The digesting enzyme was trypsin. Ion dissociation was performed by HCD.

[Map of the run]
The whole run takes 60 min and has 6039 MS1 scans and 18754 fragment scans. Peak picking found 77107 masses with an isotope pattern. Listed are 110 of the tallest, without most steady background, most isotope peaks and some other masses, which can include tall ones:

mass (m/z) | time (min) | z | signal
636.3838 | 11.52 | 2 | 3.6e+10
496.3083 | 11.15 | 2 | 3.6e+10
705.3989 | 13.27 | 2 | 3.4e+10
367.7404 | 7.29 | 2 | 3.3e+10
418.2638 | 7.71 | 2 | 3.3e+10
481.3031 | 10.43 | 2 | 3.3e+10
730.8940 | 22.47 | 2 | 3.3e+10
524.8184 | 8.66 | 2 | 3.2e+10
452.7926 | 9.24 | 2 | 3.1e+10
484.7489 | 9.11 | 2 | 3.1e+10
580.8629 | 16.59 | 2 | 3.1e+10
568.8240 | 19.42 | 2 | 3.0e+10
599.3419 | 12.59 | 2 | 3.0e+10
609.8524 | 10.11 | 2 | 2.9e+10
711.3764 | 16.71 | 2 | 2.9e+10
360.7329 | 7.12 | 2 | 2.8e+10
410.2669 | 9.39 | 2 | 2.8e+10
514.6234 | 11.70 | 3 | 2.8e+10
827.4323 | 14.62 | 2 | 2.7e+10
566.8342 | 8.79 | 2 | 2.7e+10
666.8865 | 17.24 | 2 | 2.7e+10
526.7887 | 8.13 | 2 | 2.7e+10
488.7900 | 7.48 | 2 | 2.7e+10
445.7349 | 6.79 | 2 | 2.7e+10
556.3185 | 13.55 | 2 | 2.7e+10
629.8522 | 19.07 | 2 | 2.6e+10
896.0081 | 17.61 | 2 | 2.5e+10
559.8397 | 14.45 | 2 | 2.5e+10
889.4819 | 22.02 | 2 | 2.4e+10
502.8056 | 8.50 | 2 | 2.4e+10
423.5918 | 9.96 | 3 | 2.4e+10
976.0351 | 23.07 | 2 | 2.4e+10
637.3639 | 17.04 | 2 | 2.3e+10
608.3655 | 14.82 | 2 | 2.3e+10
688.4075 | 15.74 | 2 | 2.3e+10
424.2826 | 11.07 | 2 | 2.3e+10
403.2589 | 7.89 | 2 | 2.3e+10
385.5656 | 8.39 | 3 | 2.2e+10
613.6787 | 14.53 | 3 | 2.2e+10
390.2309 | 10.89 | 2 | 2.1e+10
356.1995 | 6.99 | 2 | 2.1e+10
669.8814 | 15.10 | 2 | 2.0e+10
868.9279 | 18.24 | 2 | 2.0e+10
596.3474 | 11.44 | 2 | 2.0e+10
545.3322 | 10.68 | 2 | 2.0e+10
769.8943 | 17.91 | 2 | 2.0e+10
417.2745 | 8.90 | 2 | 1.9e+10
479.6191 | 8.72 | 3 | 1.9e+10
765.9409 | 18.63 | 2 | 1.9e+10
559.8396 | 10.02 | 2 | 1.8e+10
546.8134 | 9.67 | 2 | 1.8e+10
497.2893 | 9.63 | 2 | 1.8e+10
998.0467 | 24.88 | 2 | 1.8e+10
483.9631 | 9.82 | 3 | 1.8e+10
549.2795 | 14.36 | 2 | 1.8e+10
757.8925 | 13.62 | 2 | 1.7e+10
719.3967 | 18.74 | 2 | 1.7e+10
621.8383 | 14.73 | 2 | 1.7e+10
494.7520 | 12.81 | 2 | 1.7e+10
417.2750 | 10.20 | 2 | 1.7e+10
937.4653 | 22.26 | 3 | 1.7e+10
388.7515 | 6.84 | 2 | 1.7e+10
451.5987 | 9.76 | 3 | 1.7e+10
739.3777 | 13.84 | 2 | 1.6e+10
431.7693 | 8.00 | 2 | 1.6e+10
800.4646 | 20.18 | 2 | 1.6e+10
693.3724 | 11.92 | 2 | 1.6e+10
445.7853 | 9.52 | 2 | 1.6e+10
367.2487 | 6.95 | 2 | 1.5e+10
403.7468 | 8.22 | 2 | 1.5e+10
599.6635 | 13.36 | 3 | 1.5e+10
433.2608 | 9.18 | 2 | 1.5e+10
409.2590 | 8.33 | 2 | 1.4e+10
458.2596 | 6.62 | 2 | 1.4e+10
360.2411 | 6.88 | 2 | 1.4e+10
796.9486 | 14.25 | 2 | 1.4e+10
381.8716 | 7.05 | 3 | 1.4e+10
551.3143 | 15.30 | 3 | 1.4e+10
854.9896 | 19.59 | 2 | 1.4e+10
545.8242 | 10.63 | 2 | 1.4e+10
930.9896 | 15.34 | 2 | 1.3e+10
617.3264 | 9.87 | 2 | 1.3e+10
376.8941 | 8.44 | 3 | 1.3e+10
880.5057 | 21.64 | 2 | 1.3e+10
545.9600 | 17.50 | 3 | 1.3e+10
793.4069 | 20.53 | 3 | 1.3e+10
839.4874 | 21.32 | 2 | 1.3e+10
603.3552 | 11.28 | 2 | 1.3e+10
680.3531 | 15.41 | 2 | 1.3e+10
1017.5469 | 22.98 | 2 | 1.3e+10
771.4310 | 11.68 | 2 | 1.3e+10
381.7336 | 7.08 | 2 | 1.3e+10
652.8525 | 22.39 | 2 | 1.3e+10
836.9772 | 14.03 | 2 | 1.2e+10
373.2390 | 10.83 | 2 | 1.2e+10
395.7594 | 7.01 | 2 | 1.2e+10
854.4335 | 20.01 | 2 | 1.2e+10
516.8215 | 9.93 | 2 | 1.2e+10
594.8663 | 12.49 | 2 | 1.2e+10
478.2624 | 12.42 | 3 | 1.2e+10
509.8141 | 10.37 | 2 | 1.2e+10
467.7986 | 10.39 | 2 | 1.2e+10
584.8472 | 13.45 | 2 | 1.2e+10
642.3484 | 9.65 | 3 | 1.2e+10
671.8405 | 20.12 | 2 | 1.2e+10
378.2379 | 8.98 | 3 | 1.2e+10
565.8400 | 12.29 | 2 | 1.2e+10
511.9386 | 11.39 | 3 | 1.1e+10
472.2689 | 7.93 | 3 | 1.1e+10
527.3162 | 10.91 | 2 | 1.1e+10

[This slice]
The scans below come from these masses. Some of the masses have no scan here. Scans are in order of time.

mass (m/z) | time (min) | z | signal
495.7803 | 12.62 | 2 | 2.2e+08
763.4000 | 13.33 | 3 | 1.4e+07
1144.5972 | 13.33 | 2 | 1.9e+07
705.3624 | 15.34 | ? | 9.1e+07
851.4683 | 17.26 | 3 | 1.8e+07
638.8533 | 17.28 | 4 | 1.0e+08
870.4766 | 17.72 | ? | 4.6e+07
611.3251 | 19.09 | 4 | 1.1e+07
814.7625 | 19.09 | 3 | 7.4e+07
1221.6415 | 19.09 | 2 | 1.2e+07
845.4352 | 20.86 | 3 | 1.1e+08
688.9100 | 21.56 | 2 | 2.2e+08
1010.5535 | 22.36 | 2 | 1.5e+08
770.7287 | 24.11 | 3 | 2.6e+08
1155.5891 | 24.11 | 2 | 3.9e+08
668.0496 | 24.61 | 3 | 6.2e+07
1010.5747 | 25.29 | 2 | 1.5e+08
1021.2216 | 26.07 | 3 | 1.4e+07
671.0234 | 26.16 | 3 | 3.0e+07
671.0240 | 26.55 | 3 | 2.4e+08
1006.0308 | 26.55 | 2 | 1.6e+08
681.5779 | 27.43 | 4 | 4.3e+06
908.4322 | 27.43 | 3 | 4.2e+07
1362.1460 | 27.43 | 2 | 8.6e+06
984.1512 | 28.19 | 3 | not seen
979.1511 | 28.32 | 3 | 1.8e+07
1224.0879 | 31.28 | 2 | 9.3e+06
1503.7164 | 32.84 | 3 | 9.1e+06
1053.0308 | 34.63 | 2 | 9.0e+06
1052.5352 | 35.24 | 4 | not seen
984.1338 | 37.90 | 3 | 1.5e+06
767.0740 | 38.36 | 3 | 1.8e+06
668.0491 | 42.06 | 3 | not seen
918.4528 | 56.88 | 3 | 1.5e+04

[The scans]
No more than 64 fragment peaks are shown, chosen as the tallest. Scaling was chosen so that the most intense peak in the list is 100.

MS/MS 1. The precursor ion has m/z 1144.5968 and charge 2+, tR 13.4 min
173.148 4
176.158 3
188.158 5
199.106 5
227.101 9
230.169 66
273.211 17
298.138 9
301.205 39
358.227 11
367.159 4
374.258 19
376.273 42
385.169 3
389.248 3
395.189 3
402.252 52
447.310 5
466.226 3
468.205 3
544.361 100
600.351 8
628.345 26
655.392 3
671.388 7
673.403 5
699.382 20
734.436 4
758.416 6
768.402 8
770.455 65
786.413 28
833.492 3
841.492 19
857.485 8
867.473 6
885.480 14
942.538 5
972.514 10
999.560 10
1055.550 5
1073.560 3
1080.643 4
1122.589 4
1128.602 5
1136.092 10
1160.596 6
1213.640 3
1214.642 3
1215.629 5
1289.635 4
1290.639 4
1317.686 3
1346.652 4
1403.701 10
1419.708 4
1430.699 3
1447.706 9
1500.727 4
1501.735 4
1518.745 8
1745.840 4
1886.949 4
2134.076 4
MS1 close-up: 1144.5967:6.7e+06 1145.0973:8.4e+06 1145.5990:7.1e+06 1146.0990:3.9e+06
Top candidate: [+229.1629]-ATPEASVSTSEGTAPEPAK[+229.1629]
Certainty: 99%
Peak identities:
376.27,y1+
447.31,y2+
544.36,y3+
673.40,y4+
770.46,y5+
841.49,y6+
942.54,y7+
999.56,y8+
1128.60,y9+
1215.63,y10+
1403.70,y12+
1886.95,y17+
301.21,b1+
402.25,b2+
628.35,b4+
699.38,b5+
786.41,b6+
885.48,b7+
972.51,b8+
1073.56,b9+
1160.60,b10+
1289.64,b11+
1346.65,b12+
1447.71,b13+
1518.75,b14+
655.39,y4-H2O+
768.40,b6-H2O+
867.47,b7-H2O+
1055.55,b9-H2O+
1500.73,b14-H2O+
273.21,a1+
374.26,a2+
600.35,a4+
671.39,a5+
758.42,a6+
857.49,a7+
1419.71,a13+
1136.09,prec-NH3++
199.11,internal TP
227.10,internal PE
298.14,internal PEA
385.17,internal PEAS
395.19,internal APEP
230.17,intact tag
1290.64,b11+ isotope
1501.74,b14-H2O+ isotope

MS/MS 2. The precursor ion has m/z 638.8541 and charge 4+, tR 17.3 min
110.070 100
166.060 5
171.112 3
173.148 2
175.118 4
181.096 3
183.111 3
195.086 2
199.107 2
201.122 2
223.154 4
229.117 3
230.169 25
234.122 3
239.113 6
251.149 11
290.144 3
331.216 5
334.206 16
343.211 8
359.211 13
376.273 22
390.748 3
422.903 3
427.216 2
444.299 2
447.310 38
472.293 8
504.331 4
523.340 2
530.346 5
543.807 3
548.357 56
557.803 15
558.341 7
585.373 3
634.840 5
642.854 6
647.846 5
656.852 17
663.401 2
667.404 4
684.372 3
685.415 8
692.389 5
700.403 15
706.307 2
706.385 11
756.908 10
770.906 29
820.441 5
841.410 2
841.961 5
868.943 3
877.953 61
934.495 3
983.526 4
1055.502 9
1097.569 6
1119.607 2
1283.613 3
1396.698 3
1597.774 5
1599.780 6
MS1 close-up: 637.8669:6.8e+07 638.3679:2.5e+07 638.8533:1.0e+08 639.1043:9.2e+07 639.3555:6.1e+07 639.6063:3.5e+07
Top candidate: [+229.1629]-EILDSRGNPTVEVDLHTAK[+229.1629]
Certainty: 99%
Peak identities:
376.27,y1+
447.31,y2+
548.36,y3+
685.42,y4+
343.21,y4++
359.21,b1+
472.29,b2+
585.37,b3+
700.40,b4+
557.80,b8++
656.85,b10++
706.39,b11++
770.91,b12++
820.44,b13++
877.95,b14++
934.50,b15++
530.35,y3-H2O+
667.40,y4-H2O+
334.21,y4-H2O++
390.75,y5-H2O++
983.53,b7-NH3+
1097.57,b8-NH3+
647.85,b10-H2O++
868.94,b14-H2O++
331.22,a1+
444.30,a2+
171.11,internal PT-CO
181.10,internal PT-H2O
183.11,internal TV-H2O
199.11,internal PT
201.12,internal TV
223.15,internal LH-CO
229.12,internal LD
239.11,internal HT
251.15,internal LH
427.22,internal PTVE
110.07,H immonium
230.17,intact tag

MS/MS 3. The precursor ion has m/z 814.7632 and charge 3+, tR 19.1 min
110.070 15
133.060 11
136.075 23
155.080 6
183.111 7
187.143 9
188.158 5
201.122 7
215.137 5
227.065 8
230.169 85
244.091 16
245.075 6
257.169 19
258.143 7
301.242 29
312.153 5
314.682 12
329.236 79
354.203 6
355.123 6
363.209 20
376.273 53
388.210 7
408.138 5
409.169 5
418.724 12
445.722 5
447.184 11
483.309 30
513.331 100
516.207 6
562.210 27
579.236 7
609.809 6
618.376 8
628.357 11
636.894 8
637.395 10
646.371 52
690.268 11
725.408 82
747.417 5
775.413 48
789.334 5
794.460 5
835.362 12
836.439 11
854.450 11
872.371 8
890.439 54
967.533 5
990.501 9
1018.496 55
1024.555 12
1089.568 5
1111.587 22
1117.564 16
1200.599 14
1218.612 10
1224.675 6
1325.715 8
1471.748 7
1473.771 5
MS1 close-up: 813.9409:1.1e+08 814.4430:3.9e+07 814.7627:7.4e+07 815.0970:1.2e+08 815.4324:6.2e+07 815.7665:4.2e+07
Top candidate: [+229.1629]-VPGYEDQVTISGLEPDHK[+229.1629]
Certainty: 99%
Peak identities:
376.27,y1+
513.33,y2+
257.17,y2++
628.36,y3+
314.68,y3++
725.41,y4+
363.21,y4++
854.45,y5+
967.53,y6+
1024.56,y7+
1111.59,y8+
1224.68,y9+
1325.72,y10+
329.24,b1+
483.31,b3+
646.37,b4+
775.41,b5+
890.44,b6+
1018.50,b7+
1117.56,b8+
1218.61,b9+
354.20,y4-H2O++
836.44,y5-H2O+
418.72,y5-H2O++
1200.60,b9-H2O+
301.24,a1+
618.38,a4+
747.42,a5+
990.50,a7+
1089.57,a8+
155.08,internal PG
183.11,internal VT-H2O
187.14,internal TI-CO
201.12,internal VT
215.14,internal TI
227.07,internal ED-H2O
244.09,internal DQ
245.08,internal ED
258.14,internal ISG
408.14,internal YED
447.18,internal PGYE
562.21,internal PGYED
690.27,internal PGYEDQ
110.07,H immonium
136.08,Y immonium
230.17,intact tag

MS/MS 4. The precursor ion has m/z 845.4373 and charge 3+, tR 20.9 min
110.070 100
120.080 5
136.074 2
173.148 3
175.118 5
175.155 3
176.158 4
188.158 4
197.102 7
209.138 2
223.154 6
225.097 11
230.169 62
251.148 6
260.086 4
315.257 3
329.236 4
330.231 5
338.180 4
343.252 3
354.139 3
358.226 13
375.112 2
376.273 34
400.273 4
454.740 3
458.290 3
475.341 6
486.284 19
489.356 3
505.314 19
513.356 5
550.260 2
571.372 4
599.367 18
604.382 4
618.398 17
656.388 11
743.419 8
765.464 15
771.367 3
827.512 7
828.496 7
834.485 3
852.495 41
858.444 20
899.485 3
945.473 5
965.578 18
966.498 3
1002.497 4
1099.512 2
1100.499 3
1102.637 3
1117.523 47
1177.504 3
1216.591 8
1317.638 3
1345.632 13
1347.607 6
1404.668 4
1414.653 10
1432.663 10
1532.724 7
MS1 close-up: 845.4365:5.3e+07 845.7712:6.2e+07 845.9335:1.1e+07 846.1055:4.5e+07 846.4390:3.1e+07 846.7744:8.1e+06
Top candidate: [+229.1629]-QQLGSDSGDVESHLSFLEK[+229.1629]
Certainty: 99%
Peak identities:
376.27,y1+
505.31,y2+
618.40,y3+
765.46,y4+
852.50,y5+
965.58,y6+
1102.64,y7+
358.23,b1+
486.28,b2+
599.37,b3+
656.39,b4+
743.42,b5+
858.44,b6+
945.47,b7+
1002.50,b8+
1117.52,b9+
1216.59,b10+
1345.63,b11+
1432.66,b12+
834.49,y5-H2O+
1099.51,b9-H2O+
1100.50,b9-NH3+
1414.65,b12-H2O+
330.23,a1+
458.29,a2+
571.37,a3+
1317.64,a11+
1404.67,a12+
197.10,internal SH-CO
223.15,internal HL-CO
225.10,internal SH
251.15,internal HL
260.09,internal GSD
338.18,internal SHL
354.14,internal ESH
375.11,internal DSGD
110.07,H immonium
120.08,F immonium
230.17,intact tag

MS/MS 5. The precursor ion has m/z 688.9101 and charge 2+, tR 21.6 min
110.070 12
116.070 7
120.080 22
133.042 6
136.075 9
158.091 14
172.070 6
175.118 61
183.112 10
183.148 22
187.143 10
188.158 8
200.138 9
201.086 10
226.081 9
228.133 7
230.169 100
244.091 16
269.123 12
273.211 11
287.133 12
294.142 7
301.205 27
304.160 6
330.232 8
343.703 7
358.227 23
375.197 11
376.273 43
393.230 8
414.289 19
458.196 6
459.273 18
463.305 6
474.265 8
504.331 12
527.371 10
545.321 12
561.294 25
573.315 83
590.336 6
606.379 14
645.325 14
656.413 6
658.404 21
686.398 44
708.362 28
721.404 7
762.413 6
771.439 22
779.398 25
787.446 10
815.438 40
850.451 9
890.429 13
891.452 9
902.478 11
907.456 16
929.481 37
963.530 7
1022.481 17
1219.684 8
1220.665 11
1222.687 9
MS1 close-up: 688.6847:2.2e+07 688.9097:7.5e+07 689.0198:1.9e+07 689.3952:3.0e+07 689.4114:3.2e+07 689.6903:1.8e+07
Top candidate: [+229.1629]-AILEDMVK[+229.1629]
Certainty: 99%
Peak identities:
376.27,y1+
606.38,y3+
721.40,y4+
850.45,y5+
963.53,y6+
301.21,b1+
414.29,b2+
527.37,b3+
656.41,b4+
771.44,b5+
902.48,b6+
273.21,a1+
230.17,intact tag

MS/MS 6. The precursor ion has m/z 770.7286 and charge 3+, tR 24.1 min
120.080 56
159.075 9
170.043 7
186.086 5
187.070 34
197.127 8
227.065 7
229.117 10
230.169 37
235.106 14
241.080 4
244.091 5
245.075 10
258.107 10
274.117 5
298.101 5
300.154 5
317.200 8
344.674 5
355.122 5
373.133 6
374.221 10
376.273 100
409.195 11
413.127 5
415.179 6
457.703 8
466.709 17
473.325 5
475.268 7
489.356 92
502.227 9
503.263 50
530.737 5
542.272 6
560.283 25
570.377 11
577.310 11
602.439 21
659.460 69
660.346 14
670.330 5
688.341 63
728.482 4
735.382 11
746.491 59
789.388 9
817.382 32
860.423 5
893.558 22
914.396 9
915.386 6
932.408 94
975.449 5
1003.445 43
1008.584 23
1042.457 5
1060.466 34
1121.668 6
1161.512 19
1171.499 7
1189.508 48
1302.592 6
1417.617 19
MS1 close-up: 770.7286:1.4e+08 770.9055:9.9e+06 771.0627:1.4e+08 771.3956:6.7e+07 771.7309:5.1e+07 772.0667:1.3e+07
Top candidate: [+229.1629]-SGEGQEDAGELDFSGLLK[+229.1629]
Certainty: 99%
Peak identities:
376.27,y1+
489.36,y2+
602.44,y3+
659.46,y4+
746.49,y5+
893.56,y6+
1008.58,y7+
1121.67,y8+
317.20,b1+
374.22,b2+
503.26,b3+
560.28,b4+
688.34,b5+
817.38,b6+
932.41,b7+
1003.45,b8+
1060.47,b9+
1189.51,b10+
1302.59,b11+
1417.62,b12+
728.48,y5-H2O+
542.27,b4-H2O+
670.33,b5-H2O+
914.40,b7-H2O+
915.39,b7-NH3+
1042.46,b9-H2O+
1171.50,b10-H2O+
475.27,a3+
660.35,a5+
789.39,a6+
975.45,a8+
1161.51,a10+
159.08,internal GE-CO
186.09,internal GQ
187.07,internal GE
227.07,internal ED-H2O
229.12,internal LD
235.11,internal FS
244.09,internal GEG
245.08,internal ED
258.11,internal QE
300.15,internal GEL
355.12,internal QED-H2O
373.13,internal QED
415.18,internal GELD
120.08,F immonium
230.17,intact tag

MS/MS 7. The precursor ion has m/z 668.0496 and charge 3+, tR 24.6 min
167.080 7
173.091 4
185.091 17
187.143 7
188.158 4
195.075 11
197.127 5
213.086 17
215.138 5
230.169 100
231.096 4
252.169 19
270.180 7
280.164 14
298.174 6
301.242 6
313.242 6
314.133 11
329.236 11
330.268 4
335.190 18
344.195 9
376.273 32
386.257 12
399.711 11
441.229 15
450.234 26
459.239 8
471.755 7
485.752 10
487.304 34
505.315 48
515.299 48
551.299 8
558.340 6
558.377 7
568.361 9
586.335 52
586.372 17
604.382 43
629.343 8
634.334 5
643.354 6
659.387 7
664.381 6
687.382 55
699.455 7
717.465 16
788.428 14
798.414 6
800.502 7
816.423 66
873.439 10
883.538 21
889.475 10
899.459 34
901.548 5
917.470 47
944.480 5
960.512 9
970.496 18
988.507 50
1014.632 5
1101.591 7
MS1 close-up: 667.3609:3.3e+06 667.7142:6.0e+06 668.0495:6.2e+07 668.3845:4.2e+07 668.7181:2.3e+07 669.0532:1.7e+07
Top candidate: [+229.1629]-VGEATETALTT[-18.0106]LVEK[+229.1629]
Certainty: 75%
Other contenders: [+229.1629]-VGEATETALT[-18.0106]TLVEK[+229.1629] (15%)
Peak identities under the best match:
376.27,y1+
505.32,y2+
604.38,y3+
717.47,y4+
800.50,y5+
901.55,y6+
1014.63,y7+
329.24,b1+
386.26,b2+
515.30,b3+
586.34,b4+
687.38,b5+
816.42,b6+
917.47,b7+
988.51,b8+
1101.59,b9+
586.37,y3-H2O+
699.46,y4-H2O+
883.54,y6-H2O+
798.41,b6-H2O+
899.46,b7-H2O+
970.50,b8-H2O+
301.24,a1+
487.30,a3+
558.34,a4+
659.39,a5+
788.43,a6+
889.48,a7+
960.51,a8+
167.08,internal TT[-18.0106]-H2O
173.09,internal AT
185.09,internal TT[-18.0106]
187.14,internal LT-CO
197.13,internal T[-18.0106]L
213.09,internal TE-H2O
215.14,internal LT
231.10,internal TE
280.16,internal LTT[-18.0106]-H2O
298.17,internal LTT[-18.0106]
230.17,intact tag

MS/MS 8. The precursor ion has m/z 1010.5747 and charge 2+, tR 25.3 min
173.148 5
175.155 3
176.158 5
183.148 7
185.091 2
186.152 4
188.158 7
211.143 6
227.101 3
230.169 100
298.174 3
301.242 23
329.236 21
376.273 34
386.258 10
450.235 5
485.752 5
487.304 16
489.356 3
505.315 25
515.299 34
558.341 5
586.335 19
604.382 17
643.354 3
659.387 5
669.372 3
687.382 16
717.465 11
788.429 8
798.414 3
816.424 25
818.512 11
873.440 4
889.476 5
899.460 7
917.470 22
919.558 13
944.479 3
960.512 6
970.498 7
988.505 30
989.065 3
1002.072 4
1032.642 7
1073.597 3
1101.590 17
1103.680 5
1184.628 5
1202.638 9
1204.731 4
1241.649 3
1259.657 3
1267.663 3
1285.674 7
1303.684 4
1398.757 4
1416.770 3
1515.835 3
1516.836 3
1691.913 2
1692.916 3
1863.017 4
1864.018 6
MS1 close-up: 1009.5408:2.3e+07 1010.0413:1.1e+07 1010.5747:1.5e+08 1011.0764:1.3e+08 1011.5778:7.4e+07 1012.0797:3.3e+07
Top candidate: [+229.1629]-VGEATETALTTLVEK[+229.1629]
Certainty: 99%
Peak identities:
376.27,y1+
505.32,y2+
604.38,y3+
717.47,y4+
818.51,y5+
919.56,y6+
1032.64,y7+
1103.68,y8+
1204.73,y9+
1691.91,y14+
329.24,b1+
386.26,b2+
515.30,b3+
586.34,b4+
687.38,b5+
816.42,b6+
917.47,b7+
988.51,b8+
1101.59,b9+
1202.64,b10+
1303.68,b11+
1416.77,b12+
1515.84,b13+
669.37,b5-H2O+
798.41,b6-H2O+
899.46,b7-H2O+
970.50,b8-H2O+
1184.63,b10-H2O+
1285.67,b11-H2O+
1398.76,b12-H2O+
301.24,a1+
487.30,a3+
558.34,a4+
659.39,a5+
788.43,a6+
889.48,a7+
960.51,a8+
1073.60,a9+
230.17,intact tag
1516.84,b13+ isotope
1692.92,y14+ isotope

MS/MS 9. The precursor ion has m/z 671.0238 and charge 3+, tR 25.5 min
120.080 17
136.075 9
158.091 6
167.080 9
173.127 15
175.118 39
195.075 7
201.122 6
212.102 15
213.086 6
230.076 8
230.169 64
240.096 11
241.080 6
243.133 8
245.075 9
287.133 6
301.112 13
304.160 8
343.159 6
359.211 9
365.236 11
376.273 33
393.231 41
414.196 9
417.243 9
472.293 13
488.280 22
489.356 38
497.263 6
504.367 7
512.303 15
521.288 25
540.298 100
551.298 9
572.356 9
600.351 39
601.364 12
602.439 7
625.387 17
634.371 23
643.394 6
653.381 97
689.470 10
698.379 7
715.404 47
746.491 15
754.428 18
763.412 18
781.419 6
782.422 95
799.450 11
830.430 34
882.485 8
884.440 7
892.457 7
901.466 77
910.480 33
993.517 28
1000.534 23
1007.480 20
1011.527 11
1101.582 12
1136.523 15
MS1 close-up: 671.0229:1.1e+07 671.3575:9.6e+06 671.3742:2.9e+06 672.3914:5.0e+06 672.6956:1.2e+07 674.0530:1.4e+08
Top candidate: [+229.1629]-YFLEQTVADNLALER
Certainty: 99%
Peak identities:
175.12,y1+
304.16,y2+
417.24,y3+
488.28,y4+
601.36,y5+
715.40,y6+
830.43,y7+
901.47,y8+
1000.53,y9+
1101.58,y10+
551.30,y10++
393.23,b1+
540.30,b2+
653.38,b3+
782.42,b4+
910.48,b5+
1011.53,b6+
158.09,y1-NH3+
287.13,y2-NH3+
698.38,y6-NH3+
884.44,y8-NH3+
993.52,b6-H2O+
365.24,a1+
512.30,a2+
625.39,a3+
754.43,a4+
882.49,a5+
173.13,internal TV-CO
201.12,internal TV
230.08,internal DN
243.13,internal LE
301.11,internal ADN
343.16,internal DNL
414.20,internal ADNL
120.08,F immonium
136.08,Y immonium
230.17,intact tag

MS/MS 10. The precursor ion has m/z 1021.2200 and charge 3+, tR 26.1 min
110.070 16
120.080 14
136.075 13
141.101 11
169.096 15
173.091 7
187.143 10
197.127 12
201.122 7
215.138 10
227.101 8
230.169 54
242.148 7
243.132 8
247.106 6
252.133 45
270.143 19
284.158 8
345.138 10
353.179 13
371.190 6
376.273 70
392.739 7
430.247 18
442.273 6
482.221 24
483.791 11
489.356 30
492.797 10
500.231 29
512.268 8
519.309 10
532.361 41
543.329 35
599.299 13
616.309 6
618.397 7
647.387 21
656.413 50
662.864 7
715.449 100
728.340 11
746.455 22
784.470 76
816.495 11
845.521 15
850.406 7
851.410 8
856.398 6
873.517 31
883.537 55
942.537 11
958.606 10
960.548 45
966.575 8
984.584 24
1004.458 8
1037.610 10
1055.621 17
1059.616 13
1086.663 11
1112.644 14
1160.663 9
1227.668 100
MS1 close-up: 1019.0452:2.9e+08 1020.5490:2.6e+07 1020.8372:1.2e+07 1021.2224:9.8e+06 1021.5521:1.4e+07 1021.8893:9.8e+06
Top candidate: [+229.1629]-AELIQVTAGDPATLEYTVSGTPELK[+229.1629]
Certainty: 99%
Peak identities:
376.27,y1+
489.36,y2+
618.40,y3+
715.45,y4+
816.50,y5+
873.52,y6+
960.55,y7+
1059.62,y8+
1160.66,y9+
430.25,b2+
543.33,b3+
656.41,b4+
784.47,b5+
883.54,b6+
984.58,b7+
1055.62,b8+
1112.64,b9+
1227.67,b10+
942.54,y7-H2O+
966.58,b7-H2O+
1037.61,b8-H2O+
141.10,internal PA-CO
169.10,internal PA
173.09,internal TA
187.14,internal TL-CO
197.13,internal TL-H2O
201.12,internal VT
215.14,internal TL
227.10,internal PE
242.15,internal IQ
243.13,internal EL
252.13,internal PAT-H2O
270.14,internal PAT
345.14,internal TAGD
512.27,internal PATLE
136.08,Y immonium
230.17,intact tag

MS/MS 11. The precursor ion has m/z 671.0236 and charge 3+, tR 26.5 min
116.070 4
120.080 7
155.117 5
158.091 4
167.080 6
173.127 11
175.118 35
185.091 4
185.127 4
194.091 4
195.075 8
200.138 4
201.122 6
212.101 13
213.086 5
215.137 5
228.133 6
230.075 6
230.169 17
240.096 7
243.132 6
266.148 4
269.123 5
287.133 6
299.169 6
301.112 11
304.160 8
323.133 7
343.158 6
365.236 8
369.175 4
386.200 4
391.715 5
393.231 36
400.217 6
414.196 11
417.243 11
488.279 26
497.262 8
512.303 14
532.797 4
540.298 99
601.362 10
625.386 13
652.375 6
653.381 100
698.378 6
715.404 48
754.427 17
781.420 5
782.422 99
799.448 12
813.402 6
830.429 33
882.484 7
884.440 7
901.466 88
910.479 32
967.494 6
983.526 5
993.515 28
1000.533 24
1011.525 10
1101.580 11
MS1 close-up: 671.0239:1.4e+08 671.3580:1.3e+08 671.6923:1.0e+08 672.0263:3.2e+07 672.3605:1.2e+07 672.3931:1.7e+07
Same precursor as scan 9. Recurring here: that scan's y3+, y4+, y5+, y6+, y7+, y8+, y9+ and y10+.
Top candidate: [+229.1629]-YFLEQTVADNLALER
Certainty: 99%
Peak identities:
175.12,y1+
304.16,y2+
417.24,y3+
488.28,y4+
601.36,y5+
715.40,y6+
830.43,y7+
901.47,y8+
1000.53,y9+
1101.58,y10+
393.23,b1+
540.30,b2+
653.38,b3+
782.42,b4+
910.48,b5+
1011.53,b6+
158.09,y1-NH3+
287.13,y2-NH3+
400.22,y3-NH3+
698.38,y6-NH3+
813.40,y7-NH3+
884.44,y8-NH3+
993.52,b6-H2O+
365.24,a1+
512.30,a2+
625.39,a3+
754.43,a4+
882.48,a5+
983.53,a6+
173.13,internal TV-CO
185.13,internal LA
200.14,internal NL-CO
201.12,internal TV
215.14,internal LE-CO
228.13,internal NL
230.08,internal DN
243.13,internal LE
299.17,internal NLA
301.11,internal ADN
343.16,internal DNL
414.20,internal ADNL
120.08,F immonium
230.17,intact tag

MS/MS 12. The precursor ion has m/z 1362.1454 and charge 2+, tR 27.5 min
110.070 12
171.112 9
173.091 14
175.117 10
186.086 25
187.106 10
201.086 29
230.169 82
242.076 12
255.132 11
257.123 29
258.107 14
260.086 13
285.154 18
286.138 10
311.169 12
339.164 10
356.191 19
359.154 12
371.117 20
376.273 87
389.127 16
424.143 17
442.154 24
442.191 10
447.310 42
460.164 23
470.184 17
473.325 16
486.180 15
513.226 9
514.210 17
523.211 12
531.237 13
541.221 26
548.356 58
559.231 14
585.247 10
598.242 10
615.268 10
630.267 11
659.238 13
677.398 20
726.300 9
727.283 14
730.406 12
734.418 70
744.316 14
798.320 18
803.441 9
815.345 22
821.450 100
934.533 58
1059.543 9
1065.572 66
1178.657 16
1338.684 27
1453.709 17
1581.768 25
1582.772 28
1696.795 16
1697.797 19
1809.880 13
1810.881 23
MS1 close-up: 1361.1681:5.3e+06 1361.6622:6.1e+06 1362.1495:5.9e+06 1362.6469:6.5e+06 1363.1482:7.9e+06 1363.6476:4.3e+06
Top candidate: AEGSDVANAVLDGADC[+57.0215]IMLSGETAK[+229.1629]
Certainty: 99%
Peak identities:
376.27,y1+
447.31,y2+
548.36,y3+
677.40,y4+
734.42,y5+
821.45,y6+
934.53,y7+
1065.57,y8+
1178.66,y9+
1338.68,y10+
1453.71,y11+
1581.77,y13+
1696.80,y14+
1809.88,y15+
201.09,b2+
258.11,b3+
460.16,b5+
559.23,b6+
630.27,b7+
744.32,b8+
815.35,b9+
803.44,y6-H2O+
442.15,b5-H2O+
541.22,b6-H2O+
726.30,b8-H2O+
727.28,b8-NH3+
798.32,b9-NH3+
173.09,a2+
531.24,a6+
171.11,internal VA
186.09,internal AN
242.08,internal GSD-H2O
257.12,internal ANA
260.09,internal GSD
285.15,internal VAN
286.14,internal DVA
356.19,internal VANA
359.15,internal GSDV
389.13,internal EGSD
230.17,intact tag
1582.77,y13+ isotope
1697.80,y14+ isotope
1810.88,y15+ isotope

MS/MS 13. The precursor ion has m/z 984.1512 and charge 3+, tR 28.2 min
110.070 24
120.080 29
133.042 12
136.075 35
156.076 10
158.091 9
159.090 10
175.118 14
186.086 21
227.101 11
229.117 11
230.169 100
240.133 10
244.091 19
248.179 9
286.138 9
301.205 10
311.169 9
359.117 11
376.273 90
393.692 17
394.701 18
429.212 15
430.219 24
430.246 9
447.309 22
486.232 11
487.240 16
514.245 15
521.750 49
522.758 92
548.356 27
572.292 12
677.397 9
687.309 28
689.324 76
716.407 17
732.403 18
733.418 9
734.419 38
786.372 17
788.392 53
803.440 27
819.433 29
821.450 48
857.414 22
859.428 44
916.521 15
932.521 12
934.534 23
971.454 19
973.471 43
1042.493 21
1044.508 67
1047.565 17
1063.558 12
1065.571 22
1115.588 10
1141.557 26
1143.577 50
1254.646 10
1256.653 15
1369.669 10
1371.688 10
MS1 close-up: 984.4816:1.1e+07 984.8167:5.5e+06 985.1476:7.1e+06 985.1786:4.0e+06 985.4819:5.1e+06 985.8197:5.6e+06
Top candidate: no reliable match

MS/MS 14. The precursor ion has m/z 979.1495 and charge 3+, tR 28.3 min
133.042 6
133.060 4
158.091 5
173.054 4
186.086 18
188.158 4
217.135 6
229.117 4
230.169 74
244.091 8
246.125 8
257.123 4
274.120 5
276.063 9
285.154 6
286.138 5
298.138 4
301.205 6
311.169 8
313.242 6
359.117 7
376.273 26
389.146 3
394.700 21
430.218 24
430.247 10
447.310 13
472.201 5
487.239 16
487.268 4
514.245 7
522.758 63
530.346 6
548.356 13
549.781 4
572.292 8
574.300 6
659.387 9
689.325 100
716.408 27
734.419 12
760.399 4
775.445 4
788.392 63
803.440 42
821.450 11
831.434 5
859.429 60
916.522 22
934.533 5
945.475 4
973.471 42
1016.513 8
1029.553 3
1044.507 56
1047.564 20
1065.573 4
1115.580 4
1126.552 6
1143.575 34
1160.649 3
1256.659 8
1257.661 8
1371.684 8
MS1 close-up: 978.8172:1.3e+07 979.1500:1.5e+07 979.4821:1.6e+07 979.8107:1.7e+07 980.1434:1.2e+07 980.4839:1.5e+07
Top candidate: unidentified

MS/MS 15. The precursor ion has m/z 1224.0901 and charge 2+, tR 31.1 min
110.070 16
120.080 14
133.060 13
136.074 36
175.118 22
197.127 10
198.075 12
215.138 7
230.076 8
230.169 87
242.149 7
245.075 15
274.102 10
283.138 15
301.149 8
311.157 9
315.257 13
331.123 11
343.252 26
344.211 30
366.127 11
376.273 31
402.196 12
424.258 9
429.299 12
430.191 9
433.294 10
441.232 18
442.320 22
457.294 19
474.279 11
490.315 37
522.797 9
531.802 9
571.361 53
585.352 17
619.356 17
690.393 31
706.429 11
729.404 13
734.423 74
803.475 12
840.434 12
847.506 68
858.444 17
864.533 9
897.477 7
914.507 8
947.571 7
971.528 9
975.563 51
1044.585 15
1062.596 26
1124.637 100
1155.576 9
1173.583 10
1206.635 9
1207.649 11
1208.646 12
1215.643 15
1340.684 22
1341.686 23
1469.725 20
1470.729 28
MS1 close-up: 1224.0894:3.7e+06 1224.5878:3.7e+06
Top candidate: [+229.1629]-IVEYLQSYDEITAMTGDGVN
Certainty: 99%
Peak identities:
133.06,y1+
343.25,b1+
442.32,b2+
571.36,b3+
734.42,b4+
847.51,b5+
975.56,b6+
1062.60,b7+
1340.68,b9+
1469.73,b10+
1044.59,b7-H2O+
1207.65,b8-H2O+
315.26,a1+
706.43,a4+
947.57,a6+
230.08,internal GDG
274.10,internal TGD
331.12,internal TGDG
366.13,internal SYD
136.07,Y immonium
230.17,intact tag
1208.65,b8-H2O+ isotope
1341.69,b9+ isotope
1470.73,b10+ isotope

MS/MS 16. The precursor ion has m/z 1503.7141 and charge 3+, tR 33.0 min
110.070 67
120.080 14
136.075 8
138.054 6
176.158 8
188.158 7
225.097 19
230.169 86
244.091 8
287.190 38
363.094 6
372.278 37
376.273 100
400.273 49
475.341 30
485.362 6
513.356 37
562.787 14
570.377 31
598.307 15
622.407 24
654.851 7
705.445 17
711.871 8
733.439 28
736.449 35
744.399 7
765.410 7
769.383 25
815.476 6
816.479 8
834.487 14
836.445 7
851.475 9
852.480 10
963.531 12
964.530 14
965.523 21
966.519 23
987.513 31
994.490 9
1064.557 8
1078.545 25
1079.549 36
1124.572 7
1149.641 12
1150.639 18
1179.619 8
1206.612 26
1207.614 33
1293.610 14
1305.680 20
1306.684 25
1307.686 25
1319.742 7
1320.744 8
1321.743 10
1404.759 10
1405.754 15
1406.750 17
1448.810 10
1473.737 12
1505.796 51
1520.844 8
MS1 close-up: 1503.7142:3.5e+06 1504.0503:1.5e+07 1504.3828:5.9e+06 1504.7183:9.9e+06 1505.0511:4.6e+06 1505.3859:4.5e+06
Top candidate: [+229.1629]-GILGYTEDQVVSC[+57.0215]DFNSN[+0.9840]SHSSTFDAGAGIALNDNFVK[+229.1629]
Certainty: 35%
Other contenders: [+229.1629]-GILGYTEDQVVSC[+57.0215]DFN[+0.9840]SNSHSSTFDAGAGIALNDNFVK[+229.1629] (35%); [+229.1629]-GILGYTEDQVVSC[+57.0215]DFNSNSHSSTFDAGAGIALNDNFVK[+229.1629] at M+1 (15%)
Peak identities under the best match:
376.27,y1+
475.34,y2+
622.41,y3+
736.45,y4+
851.48,y5+
965.52,y6+
1149.64,y8+
1319.74,y10+
287.19,b1+
400.27,b2+
513.36,b3+
570.38,b4+
733.44,b5+
834.49,b6+
963.53,b7+
1078.55,b8+
1206.61,b9+
1305.68,b10+
1404.76,b11+
816.48,b6-H2O+
372.28,a2+
485.36,a3+
705.45,a5+
225.10,internal SH
244.09,internal DQ
363.09,internal SC[+57.0215]D
110.07,H immonium
120.08,F immonium
136.08,Y immonium
230.17,intact tag
964.53,b7+ isotope
966.52,y6+ isotope
1207.61,b9+ isotope
1306.68,b10+ isotope
1307.69,b10+ 2nd isotope
1320.74,y10+ isotope
1321.74,y10+ 2nd isotope
1405.75,b11+ isotope
1406.75,b11+ 2nd isotope

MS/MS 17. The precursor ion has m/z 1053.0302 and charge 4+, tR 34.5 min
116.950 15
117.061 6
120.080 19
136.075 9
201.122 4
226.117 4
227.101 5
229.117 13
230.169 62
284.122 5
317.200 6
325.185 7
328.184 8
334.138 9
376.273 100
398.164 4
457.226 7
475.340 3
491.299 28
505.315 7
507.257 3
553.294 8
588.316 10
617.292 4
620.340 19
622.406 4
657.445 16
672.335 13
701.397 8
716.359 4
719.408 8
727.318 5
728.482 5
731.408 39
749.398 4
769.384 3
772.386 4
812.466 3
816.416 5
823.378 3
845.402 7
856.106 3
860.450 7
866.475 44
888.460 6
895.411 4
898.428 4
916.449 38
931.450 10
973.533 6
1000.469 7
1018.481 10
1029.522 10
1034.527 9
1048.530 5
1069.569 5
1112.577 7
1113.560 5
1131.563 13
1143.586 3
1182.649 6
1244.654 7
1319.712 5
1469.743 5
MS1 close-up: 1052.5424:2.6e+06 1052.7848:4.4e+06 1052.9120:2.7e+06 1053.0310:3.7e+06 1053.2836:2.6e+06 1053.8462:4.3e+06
Top candidate: [+229.1629]-SPEEPFPVQLDLTTN[+0.9840]PQGDTLDVSFLYLEPEEK[+229.1629] at M+2
Certainty: 40%
Other contenders: [+229.1629]-SPEEPFPVQ[+0.9840]LDLTTNPQGDTLDVSFLYLEPEEK[+229.1629] at M+2 (40%); [+229.1629]-SPEEPFPVQLDLTTNPQ[+0.9840]GDTLDVSFLYLEPEEK[+229.1629] at M+2 (10%)
Peak identities under the best match:
376.27,y1+
505.32,y2+
731.41,y4+
860.45,y5+
973.53,y6+
317.20,b1+
672.34,b4+
769.38,b5+
916.45,b6+
1112.58,b8+
888.46,a6+
325.19,internal PVQ
328.18,internal LDV
398.16,internal N[+0.9840]PQG
553.29,internal PVQLD
120.08,F immonium
136.08,Y immonium
230.17,intact tag

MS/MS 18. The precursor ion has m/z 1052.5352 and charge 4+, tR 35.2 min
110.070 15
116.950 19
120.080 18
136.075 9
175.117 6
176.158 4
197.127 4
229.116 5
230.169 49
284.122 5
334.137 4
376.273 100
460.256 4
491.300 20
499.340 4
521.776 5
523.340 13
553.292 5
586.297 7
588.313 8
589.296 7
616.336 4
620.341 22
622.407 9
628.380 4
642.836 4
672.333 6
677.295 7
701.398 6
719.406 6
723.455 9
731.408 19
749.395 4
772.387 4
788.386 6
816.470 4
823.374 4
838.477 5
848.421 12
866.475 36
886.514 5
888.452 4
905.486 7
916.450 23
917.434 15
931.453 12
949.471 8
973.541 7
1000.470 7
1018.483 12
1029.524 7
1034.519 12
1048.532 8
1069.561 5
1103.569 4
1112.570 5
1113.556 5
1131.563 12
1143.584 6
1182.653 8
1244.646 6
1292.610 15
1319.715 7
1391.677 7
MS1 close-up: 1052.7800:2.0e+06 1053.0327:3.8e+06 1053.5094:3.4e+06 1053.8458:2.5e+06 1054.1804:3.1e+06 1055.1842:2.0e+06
Top candidate: [+229.1629]-SPEEPFPVQLDLTTNPQGDTLDVSFLYLEPEEK[+229.1629] at M+1
Certainty: 60%
Peak identities:
376.27,y1+
731.41,y4+
973.54,y6+
672.33,b4+
916.45,b6+
1112.57,b8+
616.34,y8-H2O++
888.45,a6+
553.29,internal PVQLD
120.08,F immonium
136.08,Y immonium
230.17,intact tag

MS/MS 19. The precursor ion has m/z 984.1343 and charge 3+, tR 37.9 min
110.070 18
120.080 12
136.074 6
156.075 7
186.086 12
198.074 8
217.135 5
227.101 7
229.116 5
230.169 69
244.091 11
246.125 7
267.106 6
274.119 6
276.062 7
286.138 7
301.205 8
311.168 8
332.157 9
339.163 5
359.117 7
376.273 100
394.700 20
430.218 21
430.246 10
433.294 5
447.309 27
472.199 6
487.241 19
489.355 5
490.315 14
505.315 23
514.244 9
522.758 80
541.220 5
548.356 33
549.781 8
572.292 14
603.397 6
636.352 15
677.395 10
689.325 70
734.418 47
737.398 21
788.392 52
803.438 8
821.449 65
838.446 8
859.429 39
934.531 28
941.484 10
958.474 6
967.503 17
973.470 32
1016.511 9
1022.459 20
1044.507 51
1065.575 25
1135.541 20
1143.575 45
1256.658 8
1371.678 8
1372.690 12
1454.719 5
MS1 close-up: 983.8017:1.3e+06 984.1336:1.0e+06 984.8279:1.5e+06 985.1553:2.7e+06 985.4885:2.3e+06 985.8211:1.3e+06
Top candidate: unassigned

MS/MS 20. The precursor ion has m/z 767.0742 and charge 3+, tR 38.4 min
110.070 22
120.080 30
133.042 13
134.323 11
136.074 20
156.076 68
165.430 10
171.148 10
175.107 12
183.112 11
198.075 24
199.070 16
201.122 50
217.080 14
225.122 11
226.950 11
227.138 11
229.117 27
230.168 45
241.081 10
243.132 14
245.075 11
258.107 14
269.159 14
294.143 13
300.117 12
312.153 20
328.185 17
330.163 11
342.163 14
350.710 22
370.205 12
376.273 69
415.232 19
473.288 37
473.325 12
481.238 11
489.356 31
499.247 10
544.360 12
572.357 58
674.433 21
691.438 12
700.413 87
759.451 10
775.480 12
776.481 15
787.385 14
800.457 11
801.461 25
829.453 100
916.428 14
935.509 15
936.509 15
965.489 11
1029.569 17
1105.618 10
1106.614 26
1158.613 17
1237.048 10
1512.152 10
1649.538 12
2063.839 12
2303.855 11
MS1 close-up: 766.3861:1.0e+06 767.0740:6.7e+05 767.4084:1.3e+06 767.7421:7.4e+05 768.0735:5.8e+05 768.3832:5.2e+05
Top candidate: [+229.1629]-VGSVQELSELSETVLETLH
Certainty: 99%
Peak identities:
156.08,y1+
269.16,y2+
370.21,y3+
499.25,y4+
473.29,b3+
572.36,b4+
700.41,b5+
829.45,b6+
1029.57,b8+
1158.61,b9+
481.24,y4-H2O+
544.36,a4+
801.46,a6+
312.15,internal ELS-H2O
330.16,internal ELS
110.07,H immonium
230.17,intact tag

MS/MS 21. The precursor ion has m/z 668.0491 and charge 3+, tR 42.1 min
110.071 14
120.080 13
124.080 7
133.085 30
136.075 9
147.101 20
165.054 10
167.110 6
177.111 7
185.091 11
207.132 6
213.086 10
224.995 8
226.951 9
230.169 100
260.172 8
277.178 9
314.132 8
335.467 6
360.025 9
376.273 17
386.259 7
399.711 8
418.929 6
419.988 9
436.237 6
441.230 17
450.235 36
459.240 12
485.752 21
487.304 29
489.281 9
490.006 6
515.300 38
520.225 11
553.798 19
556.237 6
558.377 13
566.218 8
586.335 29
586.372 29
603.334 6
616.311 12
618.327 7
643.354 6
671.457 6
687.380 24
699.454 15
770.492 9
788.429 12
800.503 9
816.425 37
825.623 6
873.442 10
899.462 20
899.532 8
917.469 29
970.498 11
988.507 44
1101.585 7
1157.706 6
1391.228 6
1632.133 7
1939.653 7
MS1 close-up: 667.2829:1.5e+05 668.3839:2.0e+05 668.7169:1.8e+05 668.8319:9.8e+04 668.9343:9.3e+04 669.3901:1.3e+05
Compared with scan 8, the neutral mass is about 18.01 Da lighter. The peaks in common include that scan's b3+, b4+, b5+, b6+, b7+, b8+, b9+ and y1+. Shifted by that mass: that scan's y2+ to 487.30, y3+ to 586.37, y4+ to 699.45, y5+ to 800.50.
Top candidate: [+229.1629]-VGEATETALTTLVE[-18.0106]K[+229.1629]
Certainty: 90%
Peak identities:
376.27,y1+
487.30,y2+
586.37,y3+
699.45,y4+
800.50,y5+
386.26,b2+
515.30,b3+
586.34,b4+
687.38,b5+
816.43,b6+
917.47,b7+
988.51,b8+
1101.59,b9+
899.46,b7-H2O+
970.50,b8-H2O+
788.43,a6+
230.17,intact tag

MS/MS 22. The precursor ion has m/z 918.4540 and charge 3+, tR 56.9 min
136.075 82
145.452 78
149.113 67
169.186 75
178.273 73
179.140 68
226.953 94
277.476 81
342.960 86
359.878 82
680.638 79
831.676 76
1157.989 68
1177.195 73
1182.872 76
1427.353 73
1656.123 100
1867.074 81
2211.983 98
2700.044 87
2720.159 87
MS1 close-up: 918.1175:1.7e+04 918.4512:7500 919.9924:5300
Top candidate: not identified

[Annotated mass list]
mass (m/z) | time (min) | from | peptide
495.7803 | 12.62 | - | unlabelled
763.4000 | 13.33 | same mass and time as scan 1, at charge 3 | [+229.1629]-ATPEASVSTSEGTAPEPAK[+229.1629]
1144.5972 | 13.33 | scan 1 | [+229.1629]-ATPEASVSTSEGTAPEPAK[+229.1629]
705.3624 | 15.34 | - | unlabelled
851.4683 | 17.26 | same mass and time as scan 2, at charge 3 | [+229.1629]-EILDSRGNPTVEVDLHTAK[+229.1629]
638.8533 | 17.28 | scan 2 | [+229.1629]-EILDSRGNPTVEVDLHTAK[+229.1629]
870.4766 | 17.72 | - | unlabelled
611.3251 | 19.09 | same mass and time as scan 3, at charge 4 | [+229.1629]-VPGYEDQVTISGLEPDHK[+229.1629]
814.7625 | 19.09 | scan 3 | [+229.1629]-VPGYEDQVTISGLEPDHK[+229.1629]
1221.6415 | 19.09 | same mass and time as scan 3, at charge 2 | [+229.1629]-VPGYEDQVTISGLEPDHK[+229.1629]
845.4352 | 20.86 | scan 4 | [+229.1629]-QQLGSDSGDVESHLSFLEK[+229.1629]
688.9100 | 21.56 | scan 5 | [+229.1629]-AILEDMVK[+229.1629]
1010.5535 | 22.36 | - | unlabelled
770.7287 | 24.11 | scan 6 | [+229.1629]-SGEGQEDAGELDFSGLLK[+229.1629]
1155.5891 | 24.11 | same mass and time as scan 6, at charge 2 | [+229.1629]-SGEGQEDAGELDFSGLLK[+229.1629]
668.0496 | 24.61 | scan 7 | [+229.1629]-VGEATETALTT[-18.0106]LVEK[+229.1629] (site uncertain)
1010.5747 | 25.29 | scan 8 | [+229.1629]-VGEATETALTTLVEK[+229.1629]
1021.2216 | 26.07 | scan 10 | [+229.1629]-AELIQVTAGDPATLEYTVSGTPELK[+229.1629]
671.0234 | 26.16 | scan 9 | [+229.1629]-YFLEQTVADNLALER
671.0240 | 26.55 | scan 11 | [+229.1629]-YFLEQTVADNLALER
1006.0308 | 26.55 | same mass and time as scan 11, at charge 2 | [+229.1629]-YFLEQTVADNLALER
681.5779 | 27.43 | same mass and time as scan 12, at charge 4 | AEGSDVANAVLDGADC[+57.0215]IMLSGETAK[+229.1629]
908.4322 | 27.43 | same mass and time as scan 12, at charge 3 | AEGSDVANAVLDGADC[+57.0215]IMLSGETAK[+229.1629]
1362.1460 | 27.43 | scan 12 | AEGSDVANAVLDGADC[+57.0215]IMLSGETAK[+229.1629]
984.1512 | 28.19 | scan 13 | unlabelled
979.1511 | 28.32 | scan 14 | unlabelled
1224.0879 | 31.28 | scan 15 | [+229.1629]-IVEYLQSYDEITAMTGDGVN
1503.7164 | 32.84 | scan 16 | [+229.1629]-GILGYTEDQVVSC[+57.0215]DFNSN[+0.9840]SHSSTFDAGAGIALNDNFVK[+229.1629] (modification uncertain)
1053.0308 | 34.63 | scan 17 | [+229.1629]-SPEEPFPVQLDLTTN[+0.9840]PQGDTLDVSFLYLEPEEK[+229.1629] at M+2 (uncertain)
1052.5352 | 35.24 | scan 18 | [+229.1629]-SPEEPFPVQLDLTTNPQGDTLDVSFLYLEPEEK[+229.1629] at M+1 (uncertain)
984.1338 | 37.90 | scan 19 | unlabelled
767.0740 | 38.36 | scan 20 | [+229.1629]-VGSVQELSELSETVLETLH
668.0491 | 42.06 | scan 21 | [+229.1629]-VGEATETALTTLVE[-18.0106]K[+229.1629]
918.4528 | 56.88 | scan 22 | unlabelled